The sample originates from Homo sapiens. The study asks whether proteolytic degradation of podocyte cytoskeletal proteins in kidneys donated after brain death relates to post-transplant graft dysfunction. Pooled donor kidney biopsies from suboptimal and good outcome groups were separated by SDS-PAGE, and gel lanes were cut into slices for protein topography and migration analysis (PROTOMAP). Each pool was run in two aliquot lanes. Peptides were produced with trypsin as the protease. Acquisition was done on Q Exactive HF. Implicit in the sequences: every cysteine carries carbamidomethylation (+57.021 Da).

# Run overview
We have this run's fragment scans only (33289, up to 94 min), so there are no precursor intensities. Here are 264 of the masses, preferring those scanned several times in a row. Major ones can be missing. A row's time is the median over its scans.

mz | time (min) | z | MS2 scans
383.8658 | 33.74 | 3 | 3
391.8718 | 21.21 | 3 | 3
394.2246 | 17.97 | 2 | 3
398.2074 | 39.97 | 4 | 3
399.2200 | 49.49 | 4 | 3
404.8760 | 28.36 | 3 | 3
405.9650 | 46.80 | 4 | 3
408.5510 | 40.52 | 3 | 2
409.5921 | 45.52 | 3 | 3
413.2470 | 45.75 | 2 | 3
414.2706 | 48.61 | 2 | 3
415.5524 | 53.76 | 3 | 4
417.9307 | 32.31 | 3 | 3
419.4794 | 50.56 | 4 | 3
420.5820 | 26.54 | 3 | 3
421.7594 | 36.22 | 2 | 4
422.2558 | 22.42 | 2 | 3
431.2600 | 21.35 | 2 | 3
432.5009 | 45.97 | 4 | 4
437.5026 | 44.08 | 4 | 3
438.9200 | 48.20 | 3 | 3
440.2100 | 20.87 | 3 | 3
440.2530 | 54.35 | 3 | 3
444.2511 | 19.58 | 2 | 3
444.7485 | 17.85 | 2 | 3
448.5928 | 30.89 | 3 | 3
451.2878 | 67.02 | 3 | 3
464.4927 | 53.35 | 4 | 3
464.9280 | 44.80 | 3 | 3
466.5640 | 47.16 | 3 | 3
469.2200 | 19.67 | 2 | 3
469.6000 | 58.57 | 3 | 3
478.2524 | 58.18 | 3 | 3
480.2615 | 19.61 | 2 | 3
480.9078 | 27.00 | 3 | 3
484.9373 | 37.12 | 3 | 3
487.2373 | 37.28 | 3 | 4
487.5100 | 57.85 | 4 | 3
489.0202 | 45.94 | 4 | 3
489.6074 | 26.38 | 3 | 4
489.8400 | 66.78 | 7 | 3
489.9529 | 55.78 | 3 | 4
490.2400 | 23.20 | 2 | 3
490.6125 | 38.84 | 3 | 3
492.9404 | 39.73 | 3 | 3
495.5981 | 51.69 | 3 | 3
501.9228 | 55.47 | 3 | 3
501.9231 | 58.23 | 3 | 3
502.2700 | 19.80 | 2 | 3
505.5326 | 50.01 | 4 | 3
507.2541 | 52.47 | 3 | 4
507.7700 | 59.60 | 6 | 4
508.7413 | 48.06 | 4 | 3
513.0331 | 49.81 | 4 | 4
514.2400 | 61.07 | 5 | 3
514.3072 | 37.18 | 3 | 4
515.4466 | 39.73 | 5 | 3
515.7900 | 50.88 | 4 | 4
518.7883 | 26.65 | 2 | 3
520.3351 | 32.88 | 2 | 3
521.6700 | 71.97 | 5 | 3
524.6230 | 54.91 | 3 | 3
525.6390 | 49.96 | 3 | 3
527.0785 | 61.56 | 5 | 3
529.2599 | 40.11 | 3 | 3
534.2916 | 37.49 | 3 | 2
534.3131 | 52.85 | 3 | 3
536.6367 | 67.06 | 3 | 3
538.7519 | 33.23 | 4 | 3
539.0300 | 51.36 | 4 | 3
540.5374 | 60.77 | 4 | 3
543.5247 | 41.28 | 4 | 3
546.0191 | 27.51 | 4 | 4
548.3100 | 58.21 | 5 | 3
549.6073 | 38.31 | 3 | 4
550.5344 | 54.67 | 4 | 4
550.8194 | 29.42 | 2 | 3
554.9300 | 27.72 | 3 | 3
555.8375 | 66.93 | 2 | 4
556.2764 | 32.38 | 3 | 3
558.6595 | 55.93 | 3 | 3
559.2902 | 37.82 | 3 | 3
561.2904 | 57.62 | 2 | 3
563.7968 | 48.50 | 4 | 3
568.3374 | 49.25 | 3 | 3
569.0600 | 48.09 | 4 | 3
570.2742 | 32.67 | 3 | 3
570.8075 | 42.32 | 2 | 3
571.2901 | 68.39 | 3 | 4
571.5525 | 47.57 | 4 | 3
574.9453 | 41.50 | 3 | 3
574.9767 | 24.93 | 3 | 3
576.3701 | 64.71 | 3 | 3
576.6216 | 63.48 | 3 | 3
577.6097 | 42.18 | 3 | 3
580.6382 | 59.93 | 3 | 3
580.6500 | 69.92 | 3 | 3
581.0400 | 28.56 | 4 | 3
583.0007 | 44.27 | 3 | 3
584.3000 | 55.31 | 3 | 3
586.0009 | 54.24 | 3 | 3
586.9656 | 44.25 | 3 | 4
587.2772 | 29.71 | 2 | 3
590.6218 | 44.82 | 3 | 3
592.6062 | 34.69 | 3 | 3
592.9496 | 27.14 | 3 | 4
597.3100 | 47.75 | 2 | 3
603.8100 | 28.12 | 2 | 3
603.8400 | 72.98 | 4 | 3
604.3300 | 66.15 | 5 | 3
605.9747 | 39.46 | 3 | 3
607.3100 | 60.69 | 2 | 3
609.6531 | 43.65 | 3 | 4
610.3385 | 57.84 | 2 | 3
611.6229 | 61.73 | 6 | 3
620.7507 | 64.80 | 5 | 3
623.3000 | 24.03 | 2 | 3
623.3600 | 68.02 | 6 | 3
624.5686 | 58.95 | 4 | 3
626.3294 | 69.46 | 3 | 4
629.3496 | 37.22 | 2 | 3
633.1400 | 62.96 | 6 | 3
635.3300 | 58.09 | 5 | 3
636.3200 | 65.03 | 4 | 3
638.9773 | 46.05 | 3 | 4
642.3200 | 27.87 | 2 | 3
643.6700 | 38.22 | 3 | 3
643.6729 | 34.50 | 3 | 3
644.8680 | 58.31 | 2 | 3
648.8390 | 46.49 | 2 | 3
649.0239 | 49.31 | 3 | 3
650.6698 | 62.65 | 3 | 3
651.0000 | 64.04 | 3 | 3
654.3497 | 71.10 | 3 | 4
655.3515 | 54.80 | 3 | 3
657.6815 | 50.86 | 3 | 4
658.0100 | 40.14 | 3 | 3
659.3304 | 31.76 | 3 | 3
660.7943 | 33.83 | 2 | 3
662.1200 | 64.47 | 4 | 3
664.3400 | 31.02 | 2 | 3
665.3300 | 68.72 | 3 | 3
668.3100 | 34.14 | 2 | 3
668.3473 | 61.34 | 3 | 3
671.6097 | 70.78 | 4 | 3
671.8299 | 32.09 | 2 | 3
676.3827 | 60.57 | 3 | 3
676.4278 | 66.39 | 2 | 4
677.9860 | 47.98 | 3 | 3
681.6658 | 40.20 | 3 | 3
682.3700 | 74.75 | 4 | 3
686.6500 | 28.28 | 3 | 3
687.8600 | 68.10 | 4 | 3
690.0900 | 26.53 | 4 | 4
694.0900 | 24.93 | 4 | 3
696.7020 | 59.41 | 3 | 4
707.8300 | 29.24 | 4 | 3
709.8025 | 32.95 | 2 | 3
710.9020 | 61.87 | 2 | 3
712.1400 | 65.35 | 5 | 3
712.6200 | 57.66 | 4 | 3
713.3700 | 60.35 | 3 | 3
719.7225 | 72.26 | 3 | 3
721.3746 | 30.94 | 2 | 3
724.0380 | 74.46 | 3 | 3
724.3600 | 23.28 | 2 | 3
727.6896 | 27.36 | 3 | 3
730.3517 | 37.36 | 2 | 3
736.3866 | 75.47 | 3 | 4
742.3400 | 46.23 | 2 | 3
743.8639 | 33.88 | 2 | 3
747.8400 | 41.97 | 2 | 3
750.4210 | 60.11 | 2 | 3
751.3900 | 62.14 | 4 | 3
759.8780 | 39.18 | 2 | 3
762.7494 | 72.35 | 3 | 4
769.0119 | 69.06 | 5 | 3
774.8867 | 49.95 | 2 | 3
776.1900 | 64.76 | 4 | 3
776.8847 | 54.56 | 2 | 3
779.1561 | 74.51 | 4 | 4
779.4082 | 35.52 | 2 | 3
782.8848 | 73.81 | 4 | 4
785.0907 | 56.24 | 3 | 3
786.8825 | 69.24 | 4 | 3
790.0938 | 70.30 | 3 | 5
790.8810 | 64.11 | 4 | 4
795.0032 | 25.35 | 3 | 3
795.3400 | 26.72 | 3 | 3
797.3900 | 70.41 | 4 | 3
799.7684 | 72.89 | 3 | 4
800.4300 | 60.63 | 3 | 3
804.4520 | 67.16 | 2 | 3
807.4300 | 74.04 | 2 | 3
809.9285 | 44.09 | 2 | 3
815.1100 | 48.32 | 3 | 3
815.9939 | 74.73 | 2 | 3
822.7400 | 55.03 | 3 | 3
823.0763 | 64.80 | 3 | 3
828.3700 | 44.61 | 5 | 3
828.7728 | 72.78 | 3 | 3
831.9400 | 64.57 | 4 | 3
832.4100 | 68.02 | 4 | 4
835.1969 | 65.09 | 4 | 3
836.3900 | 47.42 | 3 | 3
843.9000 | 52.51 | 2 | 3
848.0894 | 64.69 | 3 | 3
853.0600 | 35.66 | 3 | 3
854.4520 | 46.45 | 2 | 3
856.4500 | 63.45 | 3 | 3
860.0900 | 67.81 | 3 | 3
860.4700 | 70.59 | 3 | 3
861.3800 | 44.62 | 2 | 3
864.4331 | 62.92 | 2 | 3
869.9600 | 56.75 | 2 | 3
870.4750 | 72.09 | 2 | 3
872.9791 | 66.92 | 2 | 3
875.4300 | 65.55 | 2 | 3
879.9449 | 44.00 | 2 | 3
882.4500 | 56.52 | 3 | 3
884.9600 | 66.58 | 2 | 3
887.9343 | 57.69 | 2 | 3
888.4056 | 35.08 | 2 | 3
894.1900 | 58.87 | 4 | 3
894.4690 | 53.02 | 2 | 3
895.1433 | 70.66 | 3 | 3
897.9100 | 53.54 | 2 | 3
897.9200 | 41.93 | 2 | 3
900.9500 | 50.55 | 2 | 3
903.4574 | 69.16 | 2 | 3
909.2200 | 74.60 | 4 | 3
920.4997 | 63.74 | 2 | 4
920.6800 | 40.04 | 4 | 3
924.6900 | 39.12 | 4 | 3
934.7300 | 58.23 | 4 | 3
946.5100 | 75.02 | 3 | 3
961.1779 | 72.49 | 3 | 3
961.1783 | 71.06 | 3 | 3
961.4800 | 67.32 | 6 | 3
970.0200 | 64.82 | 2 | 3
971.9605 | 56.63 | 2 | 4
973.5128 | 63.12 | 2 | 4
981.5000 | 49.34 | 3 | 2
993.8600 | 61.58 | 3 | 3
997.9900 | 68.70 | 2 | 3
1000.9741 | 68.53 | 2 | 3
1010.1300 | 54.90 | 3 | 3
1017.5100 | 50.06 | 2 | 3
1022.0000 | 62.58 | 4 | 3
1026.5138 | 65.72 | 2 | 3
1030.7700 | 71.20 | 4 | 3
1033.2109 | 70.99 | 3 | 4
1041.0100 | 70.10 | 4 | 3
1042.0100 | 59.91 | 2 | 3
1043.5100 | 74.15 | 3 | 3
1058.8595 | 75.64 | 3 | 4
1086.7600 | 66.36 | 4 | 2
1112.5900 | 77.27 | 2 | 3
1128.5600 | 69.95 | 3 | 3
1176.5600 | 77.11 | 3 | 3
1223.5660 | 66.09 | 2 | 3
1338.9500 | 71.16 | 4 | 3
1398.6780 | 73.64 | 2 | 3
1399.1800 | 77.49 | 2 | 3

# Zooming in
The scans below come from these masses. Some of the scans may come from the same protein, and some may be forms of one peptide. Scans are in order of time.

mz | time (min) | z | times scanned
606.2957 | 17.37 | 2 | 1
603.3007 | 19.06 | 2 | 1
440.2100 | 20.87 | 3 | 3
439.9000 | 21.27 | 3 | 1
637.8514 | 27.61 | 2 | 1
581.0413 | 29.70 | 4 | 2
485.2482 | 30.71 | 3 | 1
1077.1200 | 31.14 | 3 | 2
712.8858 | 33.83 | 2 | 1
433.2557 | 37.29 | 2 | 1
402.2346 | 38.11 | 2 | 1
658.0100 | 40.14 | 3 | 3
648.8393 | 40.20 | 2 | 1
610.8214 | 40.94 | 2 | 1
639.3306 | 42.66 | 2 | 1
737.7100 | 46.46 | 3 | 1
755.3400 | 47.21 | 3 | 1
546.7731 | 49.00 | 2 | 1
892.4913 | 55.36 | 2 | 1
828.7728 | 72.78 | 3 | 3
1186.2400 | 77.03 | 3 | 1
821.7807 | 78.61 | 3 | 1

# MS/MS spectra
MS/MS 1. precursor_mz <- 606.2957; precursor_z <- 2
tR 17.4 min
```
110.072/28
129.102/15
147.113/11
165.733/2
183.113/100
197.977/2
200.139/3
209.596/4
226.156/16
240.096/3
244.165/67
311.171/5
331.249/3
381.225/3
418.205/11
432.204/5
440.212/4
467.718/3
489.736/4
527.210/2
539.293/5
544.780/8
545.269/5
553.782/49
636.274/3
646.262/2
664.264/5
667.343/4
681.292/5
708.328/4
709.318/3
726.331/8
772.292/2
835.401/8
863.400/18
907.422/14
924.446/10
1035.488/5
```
Top hit: KPFGDFM[+15.9949]EPK
Match confidence: 40%
Lower-ranked matches: n/a
From: Peroxisome proliferator-activated receptor gamma (PPARG, P37231), if the peptide is right
Peak annotations:
| m/z | ion |
|---|---|
| 244.165 | y2 |
| 226.156 | b2 |
| 129.102 | y1-H2O |
| 147.113 | y1 |
| 545.269 | b5 |

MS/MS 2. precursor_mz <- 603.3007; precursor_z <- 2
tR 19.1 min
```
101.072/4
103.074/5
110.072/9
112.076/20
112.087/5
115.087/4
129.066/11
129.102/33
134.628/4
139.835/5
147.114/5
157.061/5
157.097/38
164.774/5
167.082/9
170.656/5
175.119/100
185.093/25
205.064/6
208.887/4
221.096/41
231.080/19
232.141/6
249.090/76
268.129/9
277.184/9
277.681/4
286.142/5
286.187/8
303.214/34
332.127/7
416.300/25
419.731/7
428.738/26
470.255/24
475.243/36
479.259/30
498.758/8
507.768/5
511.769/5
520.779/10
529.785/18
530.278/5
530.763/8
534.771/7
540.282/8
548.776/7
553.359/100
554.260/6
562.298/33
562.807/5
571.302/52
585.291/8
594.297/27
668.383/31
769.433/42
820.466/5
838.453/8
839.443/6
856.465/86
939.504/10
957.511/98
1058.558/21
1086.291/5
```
Top hit: M[+15.9949]TTSTDHLKR
Match confidence: 99%
Lower-ranked matches: n/a
From: Integrin alpha-1 (ITGA1, P56199)
Peak annotations:
| m/z | ion |
|---|---|
| 553.359 | y4 |
| 175.119 | y1 |
| 957.511 | y8 |
| 856.465 | y7 |
| 249.090 | b2 |
| 571.302 | precursor-CH4SO^2+ |
| 769.433 | y6 |
| 221.096 | a2 |
| 303.214 | y2 |
| 668.383 | y5 |
| 479.259 | y8^2+ |
| 594.297 | precursor-H2O^2+ |
| 428.738 | y7^2+ |
| 185.093 | b2-CH4SO |
| 416.300 | y3 |
| 470.255 | y8-H2O^2+ |
| 1058.558 | y9 |
| 231.080 | b2-H2O |
| 529.785 | y9^2+ |
| 520.779 | y9-H2O^2+ |
| 939.504 | y8-H2O |
| 110.072 | imm H |
| 838.453 | y7-H2O |
| 286.187 | y2-NH3 |
| 332.127 | b3-H2O |
| 419.731 | y7-H2O^2+ |
| 839.443 | y7-NH3 |
| 112.087 | imm R-NH3 |
| 286.142 | b3-CH4SO |

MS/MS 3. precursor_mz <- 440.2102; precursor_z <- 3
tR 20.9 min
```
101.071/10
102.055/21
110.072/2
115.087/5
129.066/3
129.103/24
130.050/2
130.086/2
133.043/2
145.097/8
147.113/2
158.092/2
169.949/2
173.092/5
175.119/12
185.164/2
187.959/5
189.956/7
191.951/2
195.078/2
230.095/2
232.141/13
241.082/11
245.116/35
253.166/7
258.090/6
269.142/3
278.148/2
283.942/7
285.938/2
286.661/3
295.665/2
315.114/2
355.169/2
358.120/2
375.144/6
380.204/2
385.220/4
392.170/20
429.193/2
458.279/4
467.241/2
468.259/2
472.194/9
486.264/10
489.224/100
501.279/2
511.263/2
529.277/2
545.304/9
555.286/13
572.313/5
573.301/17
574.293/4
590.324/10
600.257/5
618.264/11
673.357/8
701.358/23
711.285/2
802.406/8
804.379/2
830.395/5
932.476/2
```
Top hit: IRDTSQEPCGR
Match confidence: 99%
Lower-ranked matches: n/a
From: Ankyrin-3 (ANK3, Q12955)
Peak annotations:
| m/z | ion |
|---|---|
| 489.224 | y4 |
| 245.116 | y4^2+ |
| 701.358 | b6 |
| 102.055 | imm E |
| 392.170 | y3 |
| 573.301 | b5 |
| 555.286 | b5-H2O |
| 232.141 | y2 |
| 175.119 | y1 |
| 618.264 | y5 |
| 101.071 | imm Q |
| 486.264 | b4 |
| 472.194 | y4-NH3 |
| 545.304 | a5 |
| 802.406 | a7 |
| 253.166 | b2-NH3 |
| 258.090 | internal PC |
| 375.144 | y3-NH3 |
| 830.395 | b7 |
| 600.257 | y5-H2O |
| 385.220 | b3 |
| 278.148 | b5-H2O^2+ |
| 158.092 | y1-NH3 |
| 133.043 | imm C(cam) |
| 315.114 | internal PCG |
| 468.259 | b4-H2O |
| 230.095 | internal PC-CO |

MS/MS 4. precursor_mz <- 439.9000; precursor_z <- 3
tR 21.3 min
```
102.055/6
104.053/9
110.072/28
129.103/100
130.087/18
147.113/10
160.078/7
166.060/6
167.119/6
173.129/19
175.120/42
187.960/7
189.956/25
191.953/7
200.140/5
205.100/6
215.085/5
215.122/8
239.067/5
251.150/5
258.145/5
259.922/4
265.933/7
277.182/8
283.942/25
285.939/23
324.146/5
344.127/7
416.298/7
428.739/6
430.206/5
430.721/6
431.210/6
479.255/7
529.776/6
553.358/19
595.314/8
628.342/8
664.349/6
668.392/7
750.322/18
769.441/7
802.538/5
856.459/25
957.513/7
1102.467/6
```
Against scan 2, the neutral mass is about 112.09 Da heavier. Shared peaks include that scan's y4, y5, y6, y7, y7^2+, y8, y8^2+ and y9^2+.
Top hit: KMTTSTDHLKR
Match confidence: 90%
Lower-ranked matches: n/a
From: Integrin alpha-1 (ITGA1, P56199)
Peak annotations:
| m/z | ion |
|---|---|
| 175.120 | y1 |
| 110.072 | imm H |
| 856.459 | y7 |
| 553.358 | y4 |
| 104.053 | imm M |
| 595.314 | y10^2+ |
| 277.182 | y4^2+ |
| 479.255 | y8^2+ |
| 416.298 | y3 |
| 668.392 | y5 |
| 957.513 | y8 |
| 769.441 | y6 |
| 428.739 | y7^2+ |
| 529.776 | y9^2+ |
| 200.140 | y3-NH3^2+ |

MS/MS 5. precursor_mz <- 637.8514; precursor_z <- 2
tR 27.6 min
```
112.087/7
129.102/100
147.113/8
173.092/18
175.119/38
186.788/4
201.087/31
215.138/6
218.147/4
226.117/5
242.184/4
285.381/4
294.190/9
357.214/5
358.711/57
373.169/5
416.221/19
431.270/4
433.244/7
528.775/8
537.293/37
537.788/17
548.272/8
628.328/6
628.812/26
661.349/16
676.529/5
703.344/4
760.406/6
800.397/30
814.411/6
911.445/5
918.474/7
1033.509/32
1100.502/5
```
Top hit: LKDSAVLDQSAK
Match confidence: 95%
Lower-ranked matches: n/a
From: Rab11 family-interacting protein 5 (RAB11FIP5, Q9BXF6)
Peak annotations:
| m/z | ion |
|---|---|
| 129.102 | y1-H2O |
| 1033.509 | y10 |
| 416.221 | y4-NH3 |
| 661.349 | y6 |
| 147.113 | y1 |
| 548.272 | y5 |
| 433.244 | y4 |
| 918.474 | y9 |
| 760.406 | y7 |
| 814.411 | y8-NH3 |
| 373.169 | internal DSAV |
| 357.214 | b3 |
| 218.147 | y2 |
| 242.184 | b2 |

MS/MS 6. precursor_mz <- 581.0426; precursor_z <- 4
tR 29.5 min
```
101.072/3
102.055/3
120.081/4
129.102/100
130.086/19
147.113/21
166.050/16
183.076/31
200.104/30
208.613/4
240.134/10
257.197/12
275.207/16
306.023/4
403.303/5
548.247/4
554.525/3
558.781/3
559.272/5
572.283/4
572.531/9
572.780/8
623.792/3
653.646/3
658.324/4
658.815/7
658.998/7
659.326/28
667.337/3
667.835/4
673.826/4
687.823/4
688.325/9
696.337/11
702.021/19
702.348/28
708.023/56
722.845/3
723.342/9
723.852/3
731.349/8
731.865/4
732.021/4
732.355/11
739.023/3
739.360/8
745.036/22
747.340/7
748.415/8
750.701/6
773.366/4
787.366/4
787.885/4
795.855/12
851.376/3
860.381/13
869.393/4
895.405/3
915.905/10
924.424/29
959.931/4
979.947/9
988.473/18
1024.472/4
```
Top hit: KSEKPLENDTGFQAQDISGQK picked at isotope +1
Match confidence: 40%
Lower-ranked matches: n/a
From: RANBP2-like and GRIP domain-containing protein 1 (RGPD1, P0DJD0) (or a close relative), if the peptide is right
Peak annotations:
| m/z | ion |
|---|---|
| 129.102 | y1-H2O |
| 924.424 | y17^2+ |
| 702.348 | y19^3+ |
| 659.326 | y18^3+ |
| 147.113 | y1 |
| 130.086 | y1-NH3 |
| 988.473 | y18^2+ |
| 915.905 | y17-NH3^2+ |
| 731.349 | y20^3+ |
| 120.081 | imm F |
| 1024.472 | b9-NH3 |
| 773.366 | b14^2+ |
| 673.826 | b12^2+ |
| 101.072 | imm Q |
| 102.055 | imm E |

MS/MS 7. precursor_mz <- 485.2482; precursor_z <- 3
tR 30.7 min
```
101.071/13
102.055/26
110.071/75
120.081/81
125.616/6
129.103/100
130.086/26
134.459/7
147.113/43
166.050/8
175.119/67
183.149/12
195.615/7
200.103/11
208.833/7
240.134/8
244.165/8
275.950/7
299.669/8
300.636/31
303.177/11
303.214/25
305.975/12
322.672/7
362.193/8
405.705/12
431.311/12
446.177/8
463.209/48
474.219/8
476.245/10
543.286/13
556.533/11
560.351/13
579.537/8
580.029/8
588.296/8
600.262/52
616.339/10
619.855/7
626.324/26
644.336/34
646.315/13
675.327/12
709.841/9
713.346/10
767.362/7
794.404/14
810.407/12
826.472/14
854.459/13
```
Top hit: TRDGLTPLHCGAR
Match confidence: 99%
Lower-ranked matches: n/a
From: Ankyrin-3 (ANK3, Q12955)
Peak annotations:
| m/z | ion |
|---|---|
| 110.071 | imm H |
| 175.119 | y1 |
| 600.262 | y5 |
| 463.209 | y4 |
| 644.336 | b6 |
| 300.636 | y5^2+ |
| 626.324 | b6-H2O |
| 826.472 | a8 |
| 854.459 | b8 |
| 543.286 | b5 |
| 810.407 | y7 |
| 405.705 | y7^2+ |
| 303.177 | y3 |
| 713.346 | y6 |
| 616.339 | a6 |
| 446.177 | y4-NH3 |
| 362.193 | b7-H2O^2+ |
| 322.672 | b6^2+ |

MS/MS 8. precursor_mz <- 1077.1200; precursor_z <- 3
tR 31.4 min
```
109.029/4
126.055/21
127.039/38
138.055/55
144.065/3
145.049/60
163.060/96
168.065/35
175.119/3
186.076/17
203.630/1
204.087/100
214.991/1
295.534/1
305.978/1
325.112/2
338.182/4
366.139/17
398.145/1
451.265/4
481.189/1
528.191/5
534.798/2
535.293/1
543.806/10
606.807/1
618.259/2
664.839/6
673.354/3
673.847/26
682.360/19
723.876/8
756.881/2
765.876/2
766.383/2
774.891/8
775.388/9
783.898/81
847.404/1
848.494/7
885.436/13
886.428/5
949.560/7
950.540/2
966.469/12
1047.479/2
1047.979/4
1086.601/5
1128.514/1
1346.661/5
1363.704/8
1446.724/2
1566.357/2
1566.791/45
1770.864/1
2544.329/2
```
Top hit: YN[+1864.6342]HTGQVIIYR picked at isotope +1
Match confidence: 90%
Lower-ranked matches: n/a
From: Integrin alpha-1 (ITGA1, P56199)
Peak annotations:
| m/z | ion |
|---|---|
| 204.087 | HexNAc oxonium |
| 783.898 | Y1^2+ |
| 138.055 | HexNAc fragment oxonium |
| 1566.791 | Y1 |
| 168.065 | HexNAc-2H2O oxonium |
| 682.360 | Y0^2+ |
| 186.076 | HexNAc-H2O oxonium |
| 366.139 | HexHexNAc oxonium |
| 885.436 | Y2^2+ |
| 966.469 | Y3^2+ |
| 543.806 | y9^2+ |
| 1363.704 | Y0 |
| 848.494 | y7 |
| 1086.601 | y9 |
| 528.191 | Hex2HexNAc oxonium |
| 338.182 | y2 |
| 451.265 | y3 |
| 1047.979 | Y4^2+ isotope |
| 175.119 | y1 |
| 144.065 | HexNAc fragment oxonium |
| 534.798 | y9-H2O^2+ |
| 1047.479 | Y4^2+ |
| 398.145 | b3-NH3 |
| 1128.514 | Y5^2+ |
| 535.293 | y9-NH3^2+ |

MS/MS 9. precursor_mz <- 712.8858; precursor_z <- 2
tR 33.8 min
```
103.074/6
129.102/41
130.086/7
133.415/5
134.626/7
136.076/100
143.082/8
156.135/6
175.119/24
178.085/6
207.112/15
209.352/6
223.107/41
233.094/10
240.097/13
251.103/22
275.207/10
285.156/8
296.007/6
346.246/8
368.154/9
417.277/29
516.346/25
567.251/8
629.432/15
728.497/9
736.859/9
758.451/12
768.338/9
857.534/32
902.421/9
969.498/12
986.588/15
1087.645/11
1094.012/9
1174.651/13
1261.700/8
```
Top hit: YSSTEEVLVAAKK
Match confidence: 99%
Lower-ranked matches: n/a
From: Integrin alpha-1 (ITGA1, P56199)
Peak annotations:
| m/z | ion |
|---|---|
| 136.076 | imm Y |
| 223.107 | a2 |
| 129.102 | y1-H2O |
| 857.534 | y8 |
| 417.277 | y4 |
| 516.346 | y5 |
| 251.103 | b2 |
| 986.588 | y9 |
| 629.432 | y6 |
| 1174.651 | y11 |
| 1087.645 | y10 |
| 275.207 | y2 |
| 233.094 | b2-H2O |
| 728.497 | y7 |
| 1261.700 | y12 |
| 346.246 | y3 |
| 143.082 | internal AA |
| 130.086 | y1-NH3 |

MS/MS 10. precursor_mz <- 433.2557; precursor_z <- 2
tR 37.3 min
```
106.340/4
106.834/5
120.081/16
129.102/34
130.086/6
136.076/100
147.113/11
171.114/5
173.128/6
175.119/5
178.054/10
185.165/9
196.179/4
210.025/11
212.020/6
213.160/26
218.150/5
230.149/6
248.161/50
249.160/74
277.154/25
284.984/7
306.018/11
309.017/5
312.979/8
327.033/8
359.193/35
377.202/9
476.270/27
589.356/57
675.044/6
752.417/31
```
Top hit: IYLVETK
Match confidence: 99%
Lower-ranked matches: n/a
From: Low-density lipoprotein receptor-related protein 2 (LRP2, P98164)
Peak annotations:
| m/z | ion |
|---|---|
| 136.076 | imm Y |
| 249.160 | a2 |
| 589.356 | y5 |
| 248.161 | y2 |
| 359.193 | y3-H2O |
| 129.102 | y1-H2O |
| 752.417 | y6 |
| 476.270 | y4 |
| 213.160 | internal LV |
| 277.154 | b2 |
| 147.113 | y1 |
| 185.165 | internal LV-CO |
| 377.202 | y3 |
| 230.149 | y2-H2O |
| 130.086 | y1-NH3 |

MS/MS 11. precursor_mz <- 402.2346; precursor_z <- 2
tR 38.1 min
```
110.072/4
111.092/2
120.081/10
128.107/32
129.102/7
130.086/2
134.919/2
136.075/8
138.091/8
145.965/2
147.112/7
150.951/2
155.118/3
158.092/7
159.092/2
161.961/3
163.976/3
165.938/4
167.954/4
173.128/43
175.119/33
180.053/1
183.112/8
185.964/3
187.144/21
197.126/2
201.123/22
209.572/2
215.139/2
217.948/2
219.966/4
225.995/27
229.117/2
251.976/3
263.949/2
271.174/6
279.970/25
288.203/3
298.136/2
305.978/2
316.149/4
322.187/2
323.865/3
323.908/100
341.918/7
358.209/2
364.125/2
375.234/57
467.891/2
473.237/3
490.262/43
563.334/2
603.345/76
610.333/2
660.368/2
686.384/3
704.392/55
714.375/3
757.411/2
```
Top hit: VTLDSLR
Match confidence: 99%
Lower-ranked matches: n/a
From: Integrin alpha-1 (ITGA1, P56199)
Peak annotations:
| m/z | ion |
|---|---|
| 603.345 | y5 |
| 375.234 | y3 |
| 704.392 | y6 |
| 173.128 | a2 |
| 490.262 | y4 |
| 175.119 | y1 |
| 201.123 | b2 |
| 187.144 | internal TL-CO |
| 183.112 | b2-H2O |
| 158.092 | y1-NH3 |
| 271.174 | y2-NH3 |
| 316.149 | internal LDS |
| 288.203 | y2 |
| 686.384 | y6-H2O |
| 473.237 | y4-NH3 |
| 358.209 | y3-NH3 |
| 215.139 | internal TL |
| 197.126 | internal TL-H2O |
| 229.117 | internal LD |

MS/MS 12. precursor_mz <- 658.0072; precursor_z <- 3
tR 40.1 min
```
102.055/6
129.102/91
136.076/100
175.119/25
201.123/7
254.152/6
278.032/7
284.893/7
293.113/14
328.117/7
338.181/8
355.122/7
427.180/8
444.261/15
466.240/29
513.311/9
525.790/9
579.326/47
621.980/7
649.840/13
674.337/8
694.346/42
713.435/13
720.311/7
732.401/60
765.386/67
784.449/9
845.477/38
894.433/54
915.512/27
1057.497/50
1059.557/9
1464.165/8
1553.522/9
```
Top hit: LKSKEDTIYEADLQYR
Match confidence: 98%
Lower-ranked matches: n/a
From: Integrin alpha-1 (ITGA1, P56199)
Peak annotations:
| m/z | ion |
|---|---|
| 136.076 | imm Y |
| 765.386 | y6 |
| 894.433 | y7 |
| 1057.497 | y8 |
| 579.326 | y4 |
| 694.346 | y5 |
| 466.240 | y3 |
| 915.512 | b8 |
| 175.119 | y1 |
| 293.113 | internal YE |
| 338.181 | y2 |
| 102.055 | imm E |

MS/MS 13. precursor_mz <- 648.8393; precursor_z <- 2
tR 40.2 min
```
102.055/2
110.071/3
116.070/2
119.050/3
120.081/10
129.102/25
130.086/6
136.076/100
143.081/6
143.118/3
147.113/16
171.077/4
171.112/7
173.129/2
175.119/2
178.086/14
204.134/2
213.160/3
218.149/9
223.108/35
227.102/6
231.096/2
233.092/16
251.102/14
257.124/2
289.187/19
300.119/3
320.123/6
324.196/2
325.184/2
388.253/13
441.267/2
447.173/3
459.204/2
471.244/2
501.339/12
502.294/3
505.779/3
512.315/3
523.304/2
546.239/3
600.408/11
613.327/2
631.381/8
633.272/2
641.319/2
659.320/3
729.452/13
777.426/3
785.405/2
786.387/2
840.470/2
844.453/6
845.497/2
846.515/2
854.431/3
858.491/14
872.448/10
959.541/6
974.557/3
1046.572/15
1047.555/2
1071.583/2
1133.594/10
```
Against scan 9, the neutral mass is about 128.09 Da lighter. Recurring here: scan 9's b2. Shifted by that mass: that scan's y2 to 147.113 (y1 here), y3 to 218.149 (y2 here), y4 to 289.187 (y3 here), y5 to 388.253 (y4 here), y6 to 501.339 (y5 here).
Top hit: YSSTEEVLVAAK
Match confidence: 99%
Lower-ranked matches: n/a
From: Integrin alpha-1 (ITGA1, P56199)
Peak annotations:
| m/z | ion |
|---|---|
| 136.076 | imm Y |
| 223.108 | a2 |
| 129.102 | y1-H2O |
| 289.187 | y3 |
| 233.092 | b2-H2O |
| 147.113 | y1 |
| 1046.572 | y10 |
| 251.102 | b2 |
| 858.491 | y8 |
| 388.253 | y4 |
| 729.452 | y7 |
| 501.339 | y5 |
| 600.408 | y6 |
| 1133.594 | y11 |
| 218.149 | y2 |
| 171.112 | internal VA |
| 320.123 | b3-H2O |
| 959.541 | y9 |
| 130.086 | y1-NH3 |
| 143.081 | internal AA |
| 213.160 | internal VL |
| 447.173 | internal STEE |
| 143.118 | internal VA-CO |
| 102.055 | imm E |
| 471.244 | internal EEVL |
| 231.096 | internal TE |
| 441.267 | internal EVLV |

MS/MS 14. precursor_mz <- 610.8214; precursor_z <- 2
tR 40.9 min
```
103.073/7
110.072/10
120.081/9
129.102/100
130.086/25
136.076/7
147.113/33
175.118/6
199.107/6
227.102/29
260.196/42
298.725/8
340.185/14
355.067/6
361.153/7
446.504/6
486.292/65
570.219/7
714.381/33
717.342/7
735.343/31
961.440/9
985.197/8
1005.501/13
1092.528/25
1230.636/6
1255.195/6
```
Top hit: KSGSFPMPELK
Match confidence: 99%
Lower-ranked matches: n/a
From: Integrin alpha-1 (ITGA1, P56199)
Peak annotations:
| m/z | ion |
|---|---|
| 129.102 | y1-H2O |
| 486.292 | y4 |
| 260.196 | y2 |
| 147.113 | y1 |
| 714.381 | y6 |
| 735.343 | b7 |
| 227.102 | internal PE |
| 1092.528 | y10 |
| 130.086 | y1-NH3 |
| 340.185 | internal PEL |
| 1005.501 | y9 |
| 120.081 | imm F |
| 961.440 | b9 |
| 717.342 | b7-H2O |
| 199.107 | b2-NH3 |

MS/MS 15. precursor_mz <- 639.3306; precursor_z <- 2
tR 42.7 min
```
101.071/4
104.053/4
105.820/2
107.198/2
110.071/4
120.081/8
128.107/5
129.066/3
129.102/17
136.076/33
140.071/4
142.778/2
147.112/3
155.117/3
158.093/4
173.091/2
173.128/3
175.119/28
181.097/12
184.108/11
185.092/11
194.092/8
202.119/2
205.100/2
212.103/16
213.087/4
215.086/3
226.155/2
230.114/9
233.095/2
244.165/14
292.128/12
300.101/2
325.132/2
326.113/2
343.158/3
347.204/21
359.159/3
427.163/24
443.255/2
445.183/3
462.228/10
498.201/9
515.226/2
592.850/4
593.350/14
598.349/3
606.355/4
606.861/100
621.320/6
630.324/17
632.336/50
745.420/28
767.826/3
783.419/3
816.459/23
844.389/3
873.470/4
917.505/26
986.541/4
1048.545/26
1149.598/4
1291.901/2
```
Top hit: QTMTALGIDTAR
Match confidence: 99%
Lower-ranked matches: n/a
From: Integrin alpha-1 (ITGA1, P56199)
Peak annotations:
| m/z | ion |
|---|---|
| 632.336 | y6 |
| 745.420 | y7 |
| 175.119 | y1 |
| 1048.545 | y10 |
| 917.505 | y9 |
| 816.459 | y8 |
| 347.204 | y3 |
| 630.324 | precursor-H2O^2+ |
| 212.103 | b2-H2O |
| 462.228 | y4 |
| 230.114 | b2 |
| 101.071 | a1 |
| 1149.598 | y11 |
| 213.087 | b2-NH3 |
| 104.053 | imm M |
| 158.093 | y1-NH3 |
| 215.086 | internal TM-H2O |
| 173.091 | internal TA |
| 515.226 | b5-H2O |
| 205.100 | internal TM-CO |
| 233.095 | internal TM |
| 202.119 | a2 |

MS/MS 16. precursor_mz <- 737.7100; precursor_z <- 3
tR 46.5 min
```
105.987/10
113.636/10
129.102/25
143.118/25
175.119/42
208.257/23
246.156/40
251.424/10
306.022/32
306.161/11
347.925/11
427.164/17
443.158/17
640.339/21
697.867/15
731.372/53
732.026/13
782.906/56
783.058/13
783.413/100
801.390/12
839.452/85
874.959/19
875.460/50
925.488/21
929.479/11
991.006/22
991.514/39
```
Top hit: QTMTALGIDTARKEAFTEAR picked at isotope +1
Match confidence: 80%
Lower-ranked matches: Q[+0.9840]TMTALGIDTARKEAFTEAR - 10%
The extra dalton could be deamidation or an isotope peak.
From: Integrin alpha-1 (ITGA1, P56199)
Peak annotations (first sequence):
| m/z | ion |
|---|---|
| 783.413 | y14^2+ isotope |
| 839.452 | y15^2+ |
| 782.906 | y14^2+ |
| 731.372 | precursor-H2O^3+ |
| 875.460 | y16^2+ isotope |
| 175.119 | y1 |
| 246.156 | y2 |
| 991.514 | y18^2+ isotope |
| 991.006 | y18^2+ |
| 640.339 | y11^2+ |
| 925.488 | y17^2+ |
| 874.959 | y16^2+ |
| 697.867 | y12^2+ |

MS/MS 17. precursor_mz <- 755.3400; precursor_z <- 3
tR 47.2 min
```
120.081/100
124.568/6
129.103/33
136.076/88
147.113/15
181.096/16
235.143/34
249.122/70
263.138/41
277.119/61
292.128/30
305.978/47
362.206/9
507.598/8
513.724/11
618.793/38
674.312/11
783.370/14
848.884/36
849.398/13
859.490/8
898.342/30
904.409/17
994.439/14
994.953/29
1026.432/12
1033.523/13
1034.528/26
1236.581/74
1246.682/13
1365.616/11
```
Top hit: FEYQMSLEPIKQTCCSSR
Match confidence: 90%
Lower-ranked matches: n/a
From: Integrin alpha-1 (ITGA1, P56199)
Peak annotations:
| m/z | ion |
|---|---|
| 120.081 | imm F |
| 136.076 | imm Y |
| 1236.581 | y10 |
| 249.122 | a2 |
| 277.119 | b2 |
| 618.793 | y10^2+ |
| 848.884 | y14^2+ |
| 898.342 | y7 |
| 292.128 | internal YQ |
| 904.409 | y15-NH3^2+ |
| 994.439 | y16^2+ |
| 783.370 | y13^2+ |
| 1026.432 | y8 |
| 513.724 | y8^2+ |
| 674.312 | y11-H2O^2+ |
| 1365.616 | y11 |

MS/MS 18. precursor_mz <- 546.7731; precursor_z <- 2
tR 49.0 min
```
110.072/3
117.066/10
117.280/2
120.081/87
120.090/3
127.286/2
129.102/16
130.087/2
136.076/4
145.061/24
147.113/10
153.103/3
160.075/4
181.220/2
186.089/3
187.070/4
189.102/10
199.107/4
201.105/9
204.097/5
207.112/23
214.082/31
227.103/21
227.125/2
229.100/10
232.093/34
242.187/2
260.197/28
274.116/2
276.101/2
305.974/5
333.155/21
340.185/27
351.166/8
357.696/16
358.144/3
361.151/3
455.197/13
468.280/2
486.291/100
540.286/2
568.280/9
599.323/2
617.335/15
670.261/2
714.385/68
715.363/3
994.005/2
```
Relative to scan 14, this peptide measures about 128.10 Da lighter. Shared peaks include scan 14's y1, y2, y4 and y6.
Top hit: SGSFPMPELK
Match confidence: 99%
Lower-ranked matches: n/a
From: Integrin alpha-1 (ITGA1, P56199)
Peak annotations:
| m/z | ion |
|---|---|
| 486.291 | y4 |
| 120.081 | imm F |
| 714.385 | y6 |
| 232.093 | b3 |
| 214.082 | b3-H2O |
| 260.197 | y2 |
| 340.185 | internal PEL |
| 145.061 | b2 |
| 227.103 | internal PE |
| 357.696 | y6^2+ |
| 129.102 | y1-H2O |
| 617.335 | y5 |
| 455.197 | internal PMPE |
| 147.113 | y1 |
| 117.066 | a2 |
| 229.100 | internal PM |
| 568.280 | internal PMPEL |
| 201.105 | internal PM-CO |
| 204.097 | a3 |
| 199.107 | internal PE-CO |
| 358.144 | internal MPE |
| 361.151 | b4-H2O |
| 468.280 | y4-H2O |
| 242.187 | y2-H2O |
| 599.323 | y5-H2O |
| 130.087 | y1-NH3 |

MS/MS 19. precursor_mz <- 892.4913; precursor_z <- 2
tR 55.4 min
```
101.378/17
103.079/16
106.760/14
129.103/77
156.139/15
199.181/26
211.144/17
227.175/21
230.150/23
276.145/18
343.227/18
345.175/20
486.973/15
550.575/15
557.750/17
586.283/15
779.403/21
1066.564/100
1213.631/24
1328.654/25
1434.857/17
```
Top hit: IITKDFPQYFAVVSR
Match confidence: 90%
Lower-ranked matches: n/a
From: Ankyrin-3 (ANK3, Q12955)
Peak annotations:
| m/z | ion |
|---|---|
| 1066.564 | y9 |
| 199.181 | a2 |
| 1328.654 | y11 |
| 1213.631 | y10 |
| 230.150 | internal TK |
| 779.403 | y13^2+ |
| 227.175 | b2 |
| 345.175 | internal TKD |

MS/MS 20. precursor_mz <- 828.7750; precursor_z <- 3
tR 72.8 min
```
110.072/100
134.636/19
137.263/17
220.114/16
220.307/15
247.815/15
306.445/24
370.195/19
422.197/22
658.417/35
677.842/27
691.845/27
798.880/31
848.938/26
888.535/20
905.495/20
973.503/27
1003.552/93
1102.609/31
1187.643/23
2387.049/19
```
Top hit: [-17.0265]-QGIASVHLAAQEGHVDMVSLLLGR
Match confidence: 60%
Lower-ranked matches: n/a
From: Ankyrin-3 (ANK3, Q12955), if the peptide is right
Peak annotations:
| m/z | ion |
|---|---|
| 110.072 | imm H |
| 1003.552 | y9 |
| 658.417 | y6 |
| 798.880 | b16^2+ |
| 1102.609 | y10 |
| 691.845 | b14^2+ |
| 973.503 | y18^2+ |
| 422.197 | b5-H2O |
| 888.535 | y8 |

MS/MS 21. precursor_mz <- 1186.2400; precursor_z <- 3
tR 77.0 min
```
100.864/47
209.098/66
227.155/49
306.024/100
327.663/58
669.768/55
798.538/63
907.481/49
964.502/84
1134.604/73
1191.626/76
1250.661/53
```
Top hit: FFGQSIHGEM[+15.9949]DLN[+0.9840]GDGLTDVTIGGLGGAALFWSR picked at isotope +1
Match confidence: 35%
Lower-ranked matches: FFGQSIHGEM[+15.9949]DLNGDGLTDVTIGGLGGAALFWSR picked at isotope +2 - 25%
The extra dalton could be deamidation or an isotope peak.
From: Integrin alpha-1 (ITGA1, P56199), if the peptide is right
Peak annotations (first sequence):
| m/z | ion |
|---|---|
| 964.502 | y9 |
| 1191.626 | y12 |
| 1134.604 | y11 |
| 907.481 | y8 |

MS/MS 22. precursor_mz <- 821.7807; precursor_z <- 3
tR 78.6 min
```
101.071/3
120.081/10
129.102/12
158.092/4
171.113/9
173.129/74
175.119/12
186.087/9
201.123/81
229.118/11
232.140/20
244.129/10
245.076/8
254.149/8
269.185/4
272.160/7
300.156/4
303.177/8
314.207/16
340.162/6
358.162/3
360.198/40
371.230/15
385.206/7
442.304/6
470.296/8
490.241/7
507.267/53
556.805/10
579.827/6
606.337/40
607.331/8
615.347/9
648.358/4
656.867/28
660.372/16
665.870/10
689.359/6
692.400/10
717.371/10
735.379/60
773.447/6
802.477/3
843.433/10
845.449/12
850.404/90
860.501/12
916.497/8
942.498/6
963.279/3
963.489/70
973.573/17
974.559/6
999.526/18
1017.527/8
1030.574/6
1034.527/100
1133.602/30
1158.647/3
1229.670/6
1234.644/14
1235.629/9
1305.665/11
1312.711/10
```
Top hit: SLIGVDKFLGQATVALDEVFGAGR
Match confidence: 99%
Lower-ranked matches: n/a
From: Rab11 family-interacting protein 5 (RAB11FIP5, Q9BXF6)
Peak annotations:
| m/z | ion |
|---|---|
| 1034.527 | y10 |
| 850.404 | y8 |
| 201.123 | b2 |
| 173.129 | a2 |
| 963.489 | y9 |
| 735.379 | y7 |
| 507.267 | y5 |
| 606.337 | y6 |
| 360.198 | y4 |
| 1133.602 | y11 |
| 656.867 | b13-H2O^2+ |
| 232.140 | y2 |
| 973.573 | b9 |
| 314.207 | b3 |
| 371.230 | b4 |
| 1234.644 | y12 |
| 175.119 | y1 |
| 1305.665 | y13 |
| 229.118 | internal LD |
| 120.081 | imm F |
| 1312.711 | b13-H2O |
| 717.371 | y14^2+ |
| 665.870 | b13^2+ |
| 244.129 | internal DK |
| 186.087 | internal GQ |
| 615.347 | b12^2+ |
| 171.113 | internal IG |
| 470.296 | b5 |
| 303.177 | y3 |
| 254.149 | internal ATV-H2O |
| 245.076 | internal DE |
| 272.160 | internal ATV |
| 385.206 | internal IGVD |
| 490.241 | y5-NH3 |
| 442.304 | a5 |
| 579.827 | b11^2+ |
| 158.092 | y1-NH3 |
| 300.156 | internal ALD |
| 101.071 | imm Q |
| 1158.647 | b11 |
| 358.162 | internal LDE |

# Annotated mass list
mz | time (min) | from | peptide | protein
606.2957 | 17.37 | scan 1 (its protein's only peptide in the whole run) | KPFGDFM[+15.9949]EPK (only a guess) | PPARG, if the peptide is right (rests on one peptide)
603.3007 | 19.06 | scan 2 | M[+15.9949]TTSTDHLKR | ITGA1
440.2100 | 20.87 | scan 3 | IRDTSQEPCGR | ANK3
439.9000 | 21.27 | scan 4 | KMTTSTDHLKR | ITGA1
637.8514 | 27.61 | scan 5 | LKDSAVLDQSAK | RAB11FIP5
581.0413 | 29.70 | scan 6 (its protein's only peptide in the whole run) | KSEKPLENDTGFQAQDISGQK picked at isotope +1 (only a guess) | RGPD1 (or a close relative), if the peptide is right (rests on one peptide)
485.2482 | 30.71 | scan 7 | TRDGLTPLHCGAR | ANK3
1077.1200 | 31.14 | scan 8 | YN[+1864.6342]HTGQVIIYR picked at isotope +1 | ITGA1
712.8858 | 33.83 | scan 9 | YSSTEEVLVAAKK | ITGA1
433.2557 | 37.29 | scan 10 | IYLVETK | LRP2
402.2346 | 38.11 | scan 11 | VTLDSLR | ITGA1
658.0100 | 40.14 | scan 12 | LKSKEDTIYEADLQYR | ITGA1
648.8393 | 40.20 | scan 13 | YSSTEEVLVAAK | ITGA1
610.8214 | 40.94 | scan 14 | KSGSFPMPELK | ITGA1
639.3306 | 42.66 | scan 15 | QTMTALGIDTAR | ITGA1
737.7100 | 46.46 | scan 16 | QTMTALGIDTARKEAFTEAR picked at isotope +1 (uncertain) | ITGA1
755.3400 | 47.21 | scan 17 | FEYQMSLEPIKQTCCSSR | ITGA1
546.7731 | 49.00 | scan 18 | SGSFPMPELK | ITGA1
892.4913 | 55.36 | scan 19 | IITKDFPQYFAVVSR | ANK3
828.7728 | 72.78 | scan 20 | [-17.0265]-QGIASVHLAAQEGHVDMVSLLLGR (uncertain) | ANK3, if the peptide is right
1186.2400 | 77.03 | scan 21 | FFGQSIHGEM[+15.9949]DLN[+0.9840]GDGLTDVTIGGLGGAALFWSR picked at isotope +1 (only a guess) | ITGA1, if the peptide is right
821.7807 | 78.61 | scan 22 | SLIGVDKFLGQATVALDEVFGAGR | RAB11FIP5

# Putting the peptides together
- Scans 2, 4, 8, 9, 11, 12, 13, 14, 15, 16, 17 and 18: 12 peptides of Integrin alpha-1 (ITGA1, P56199). These scans cover residues 227-239, 247-266, 459-469, 536-553, 708-730, 991-1001 and 1046-1056 of its 1179 residues. Scan 21 may belong here too.
- Scans 3, 7 and 19: 3 peptides of Ankyrin-3 (ANK3, Q12955). These scans cover residues 298-310, 1125-1139 and 1401-1411 of its 4377 residues. Scan 20 may belong here too.
- Scans 5 and 22: 2 peptides of Rab11 family-interacting protein 5 (RAB11FIP5, Q9BXF6). These scans cover residues 116-139 and 585-596 of its 653 residues.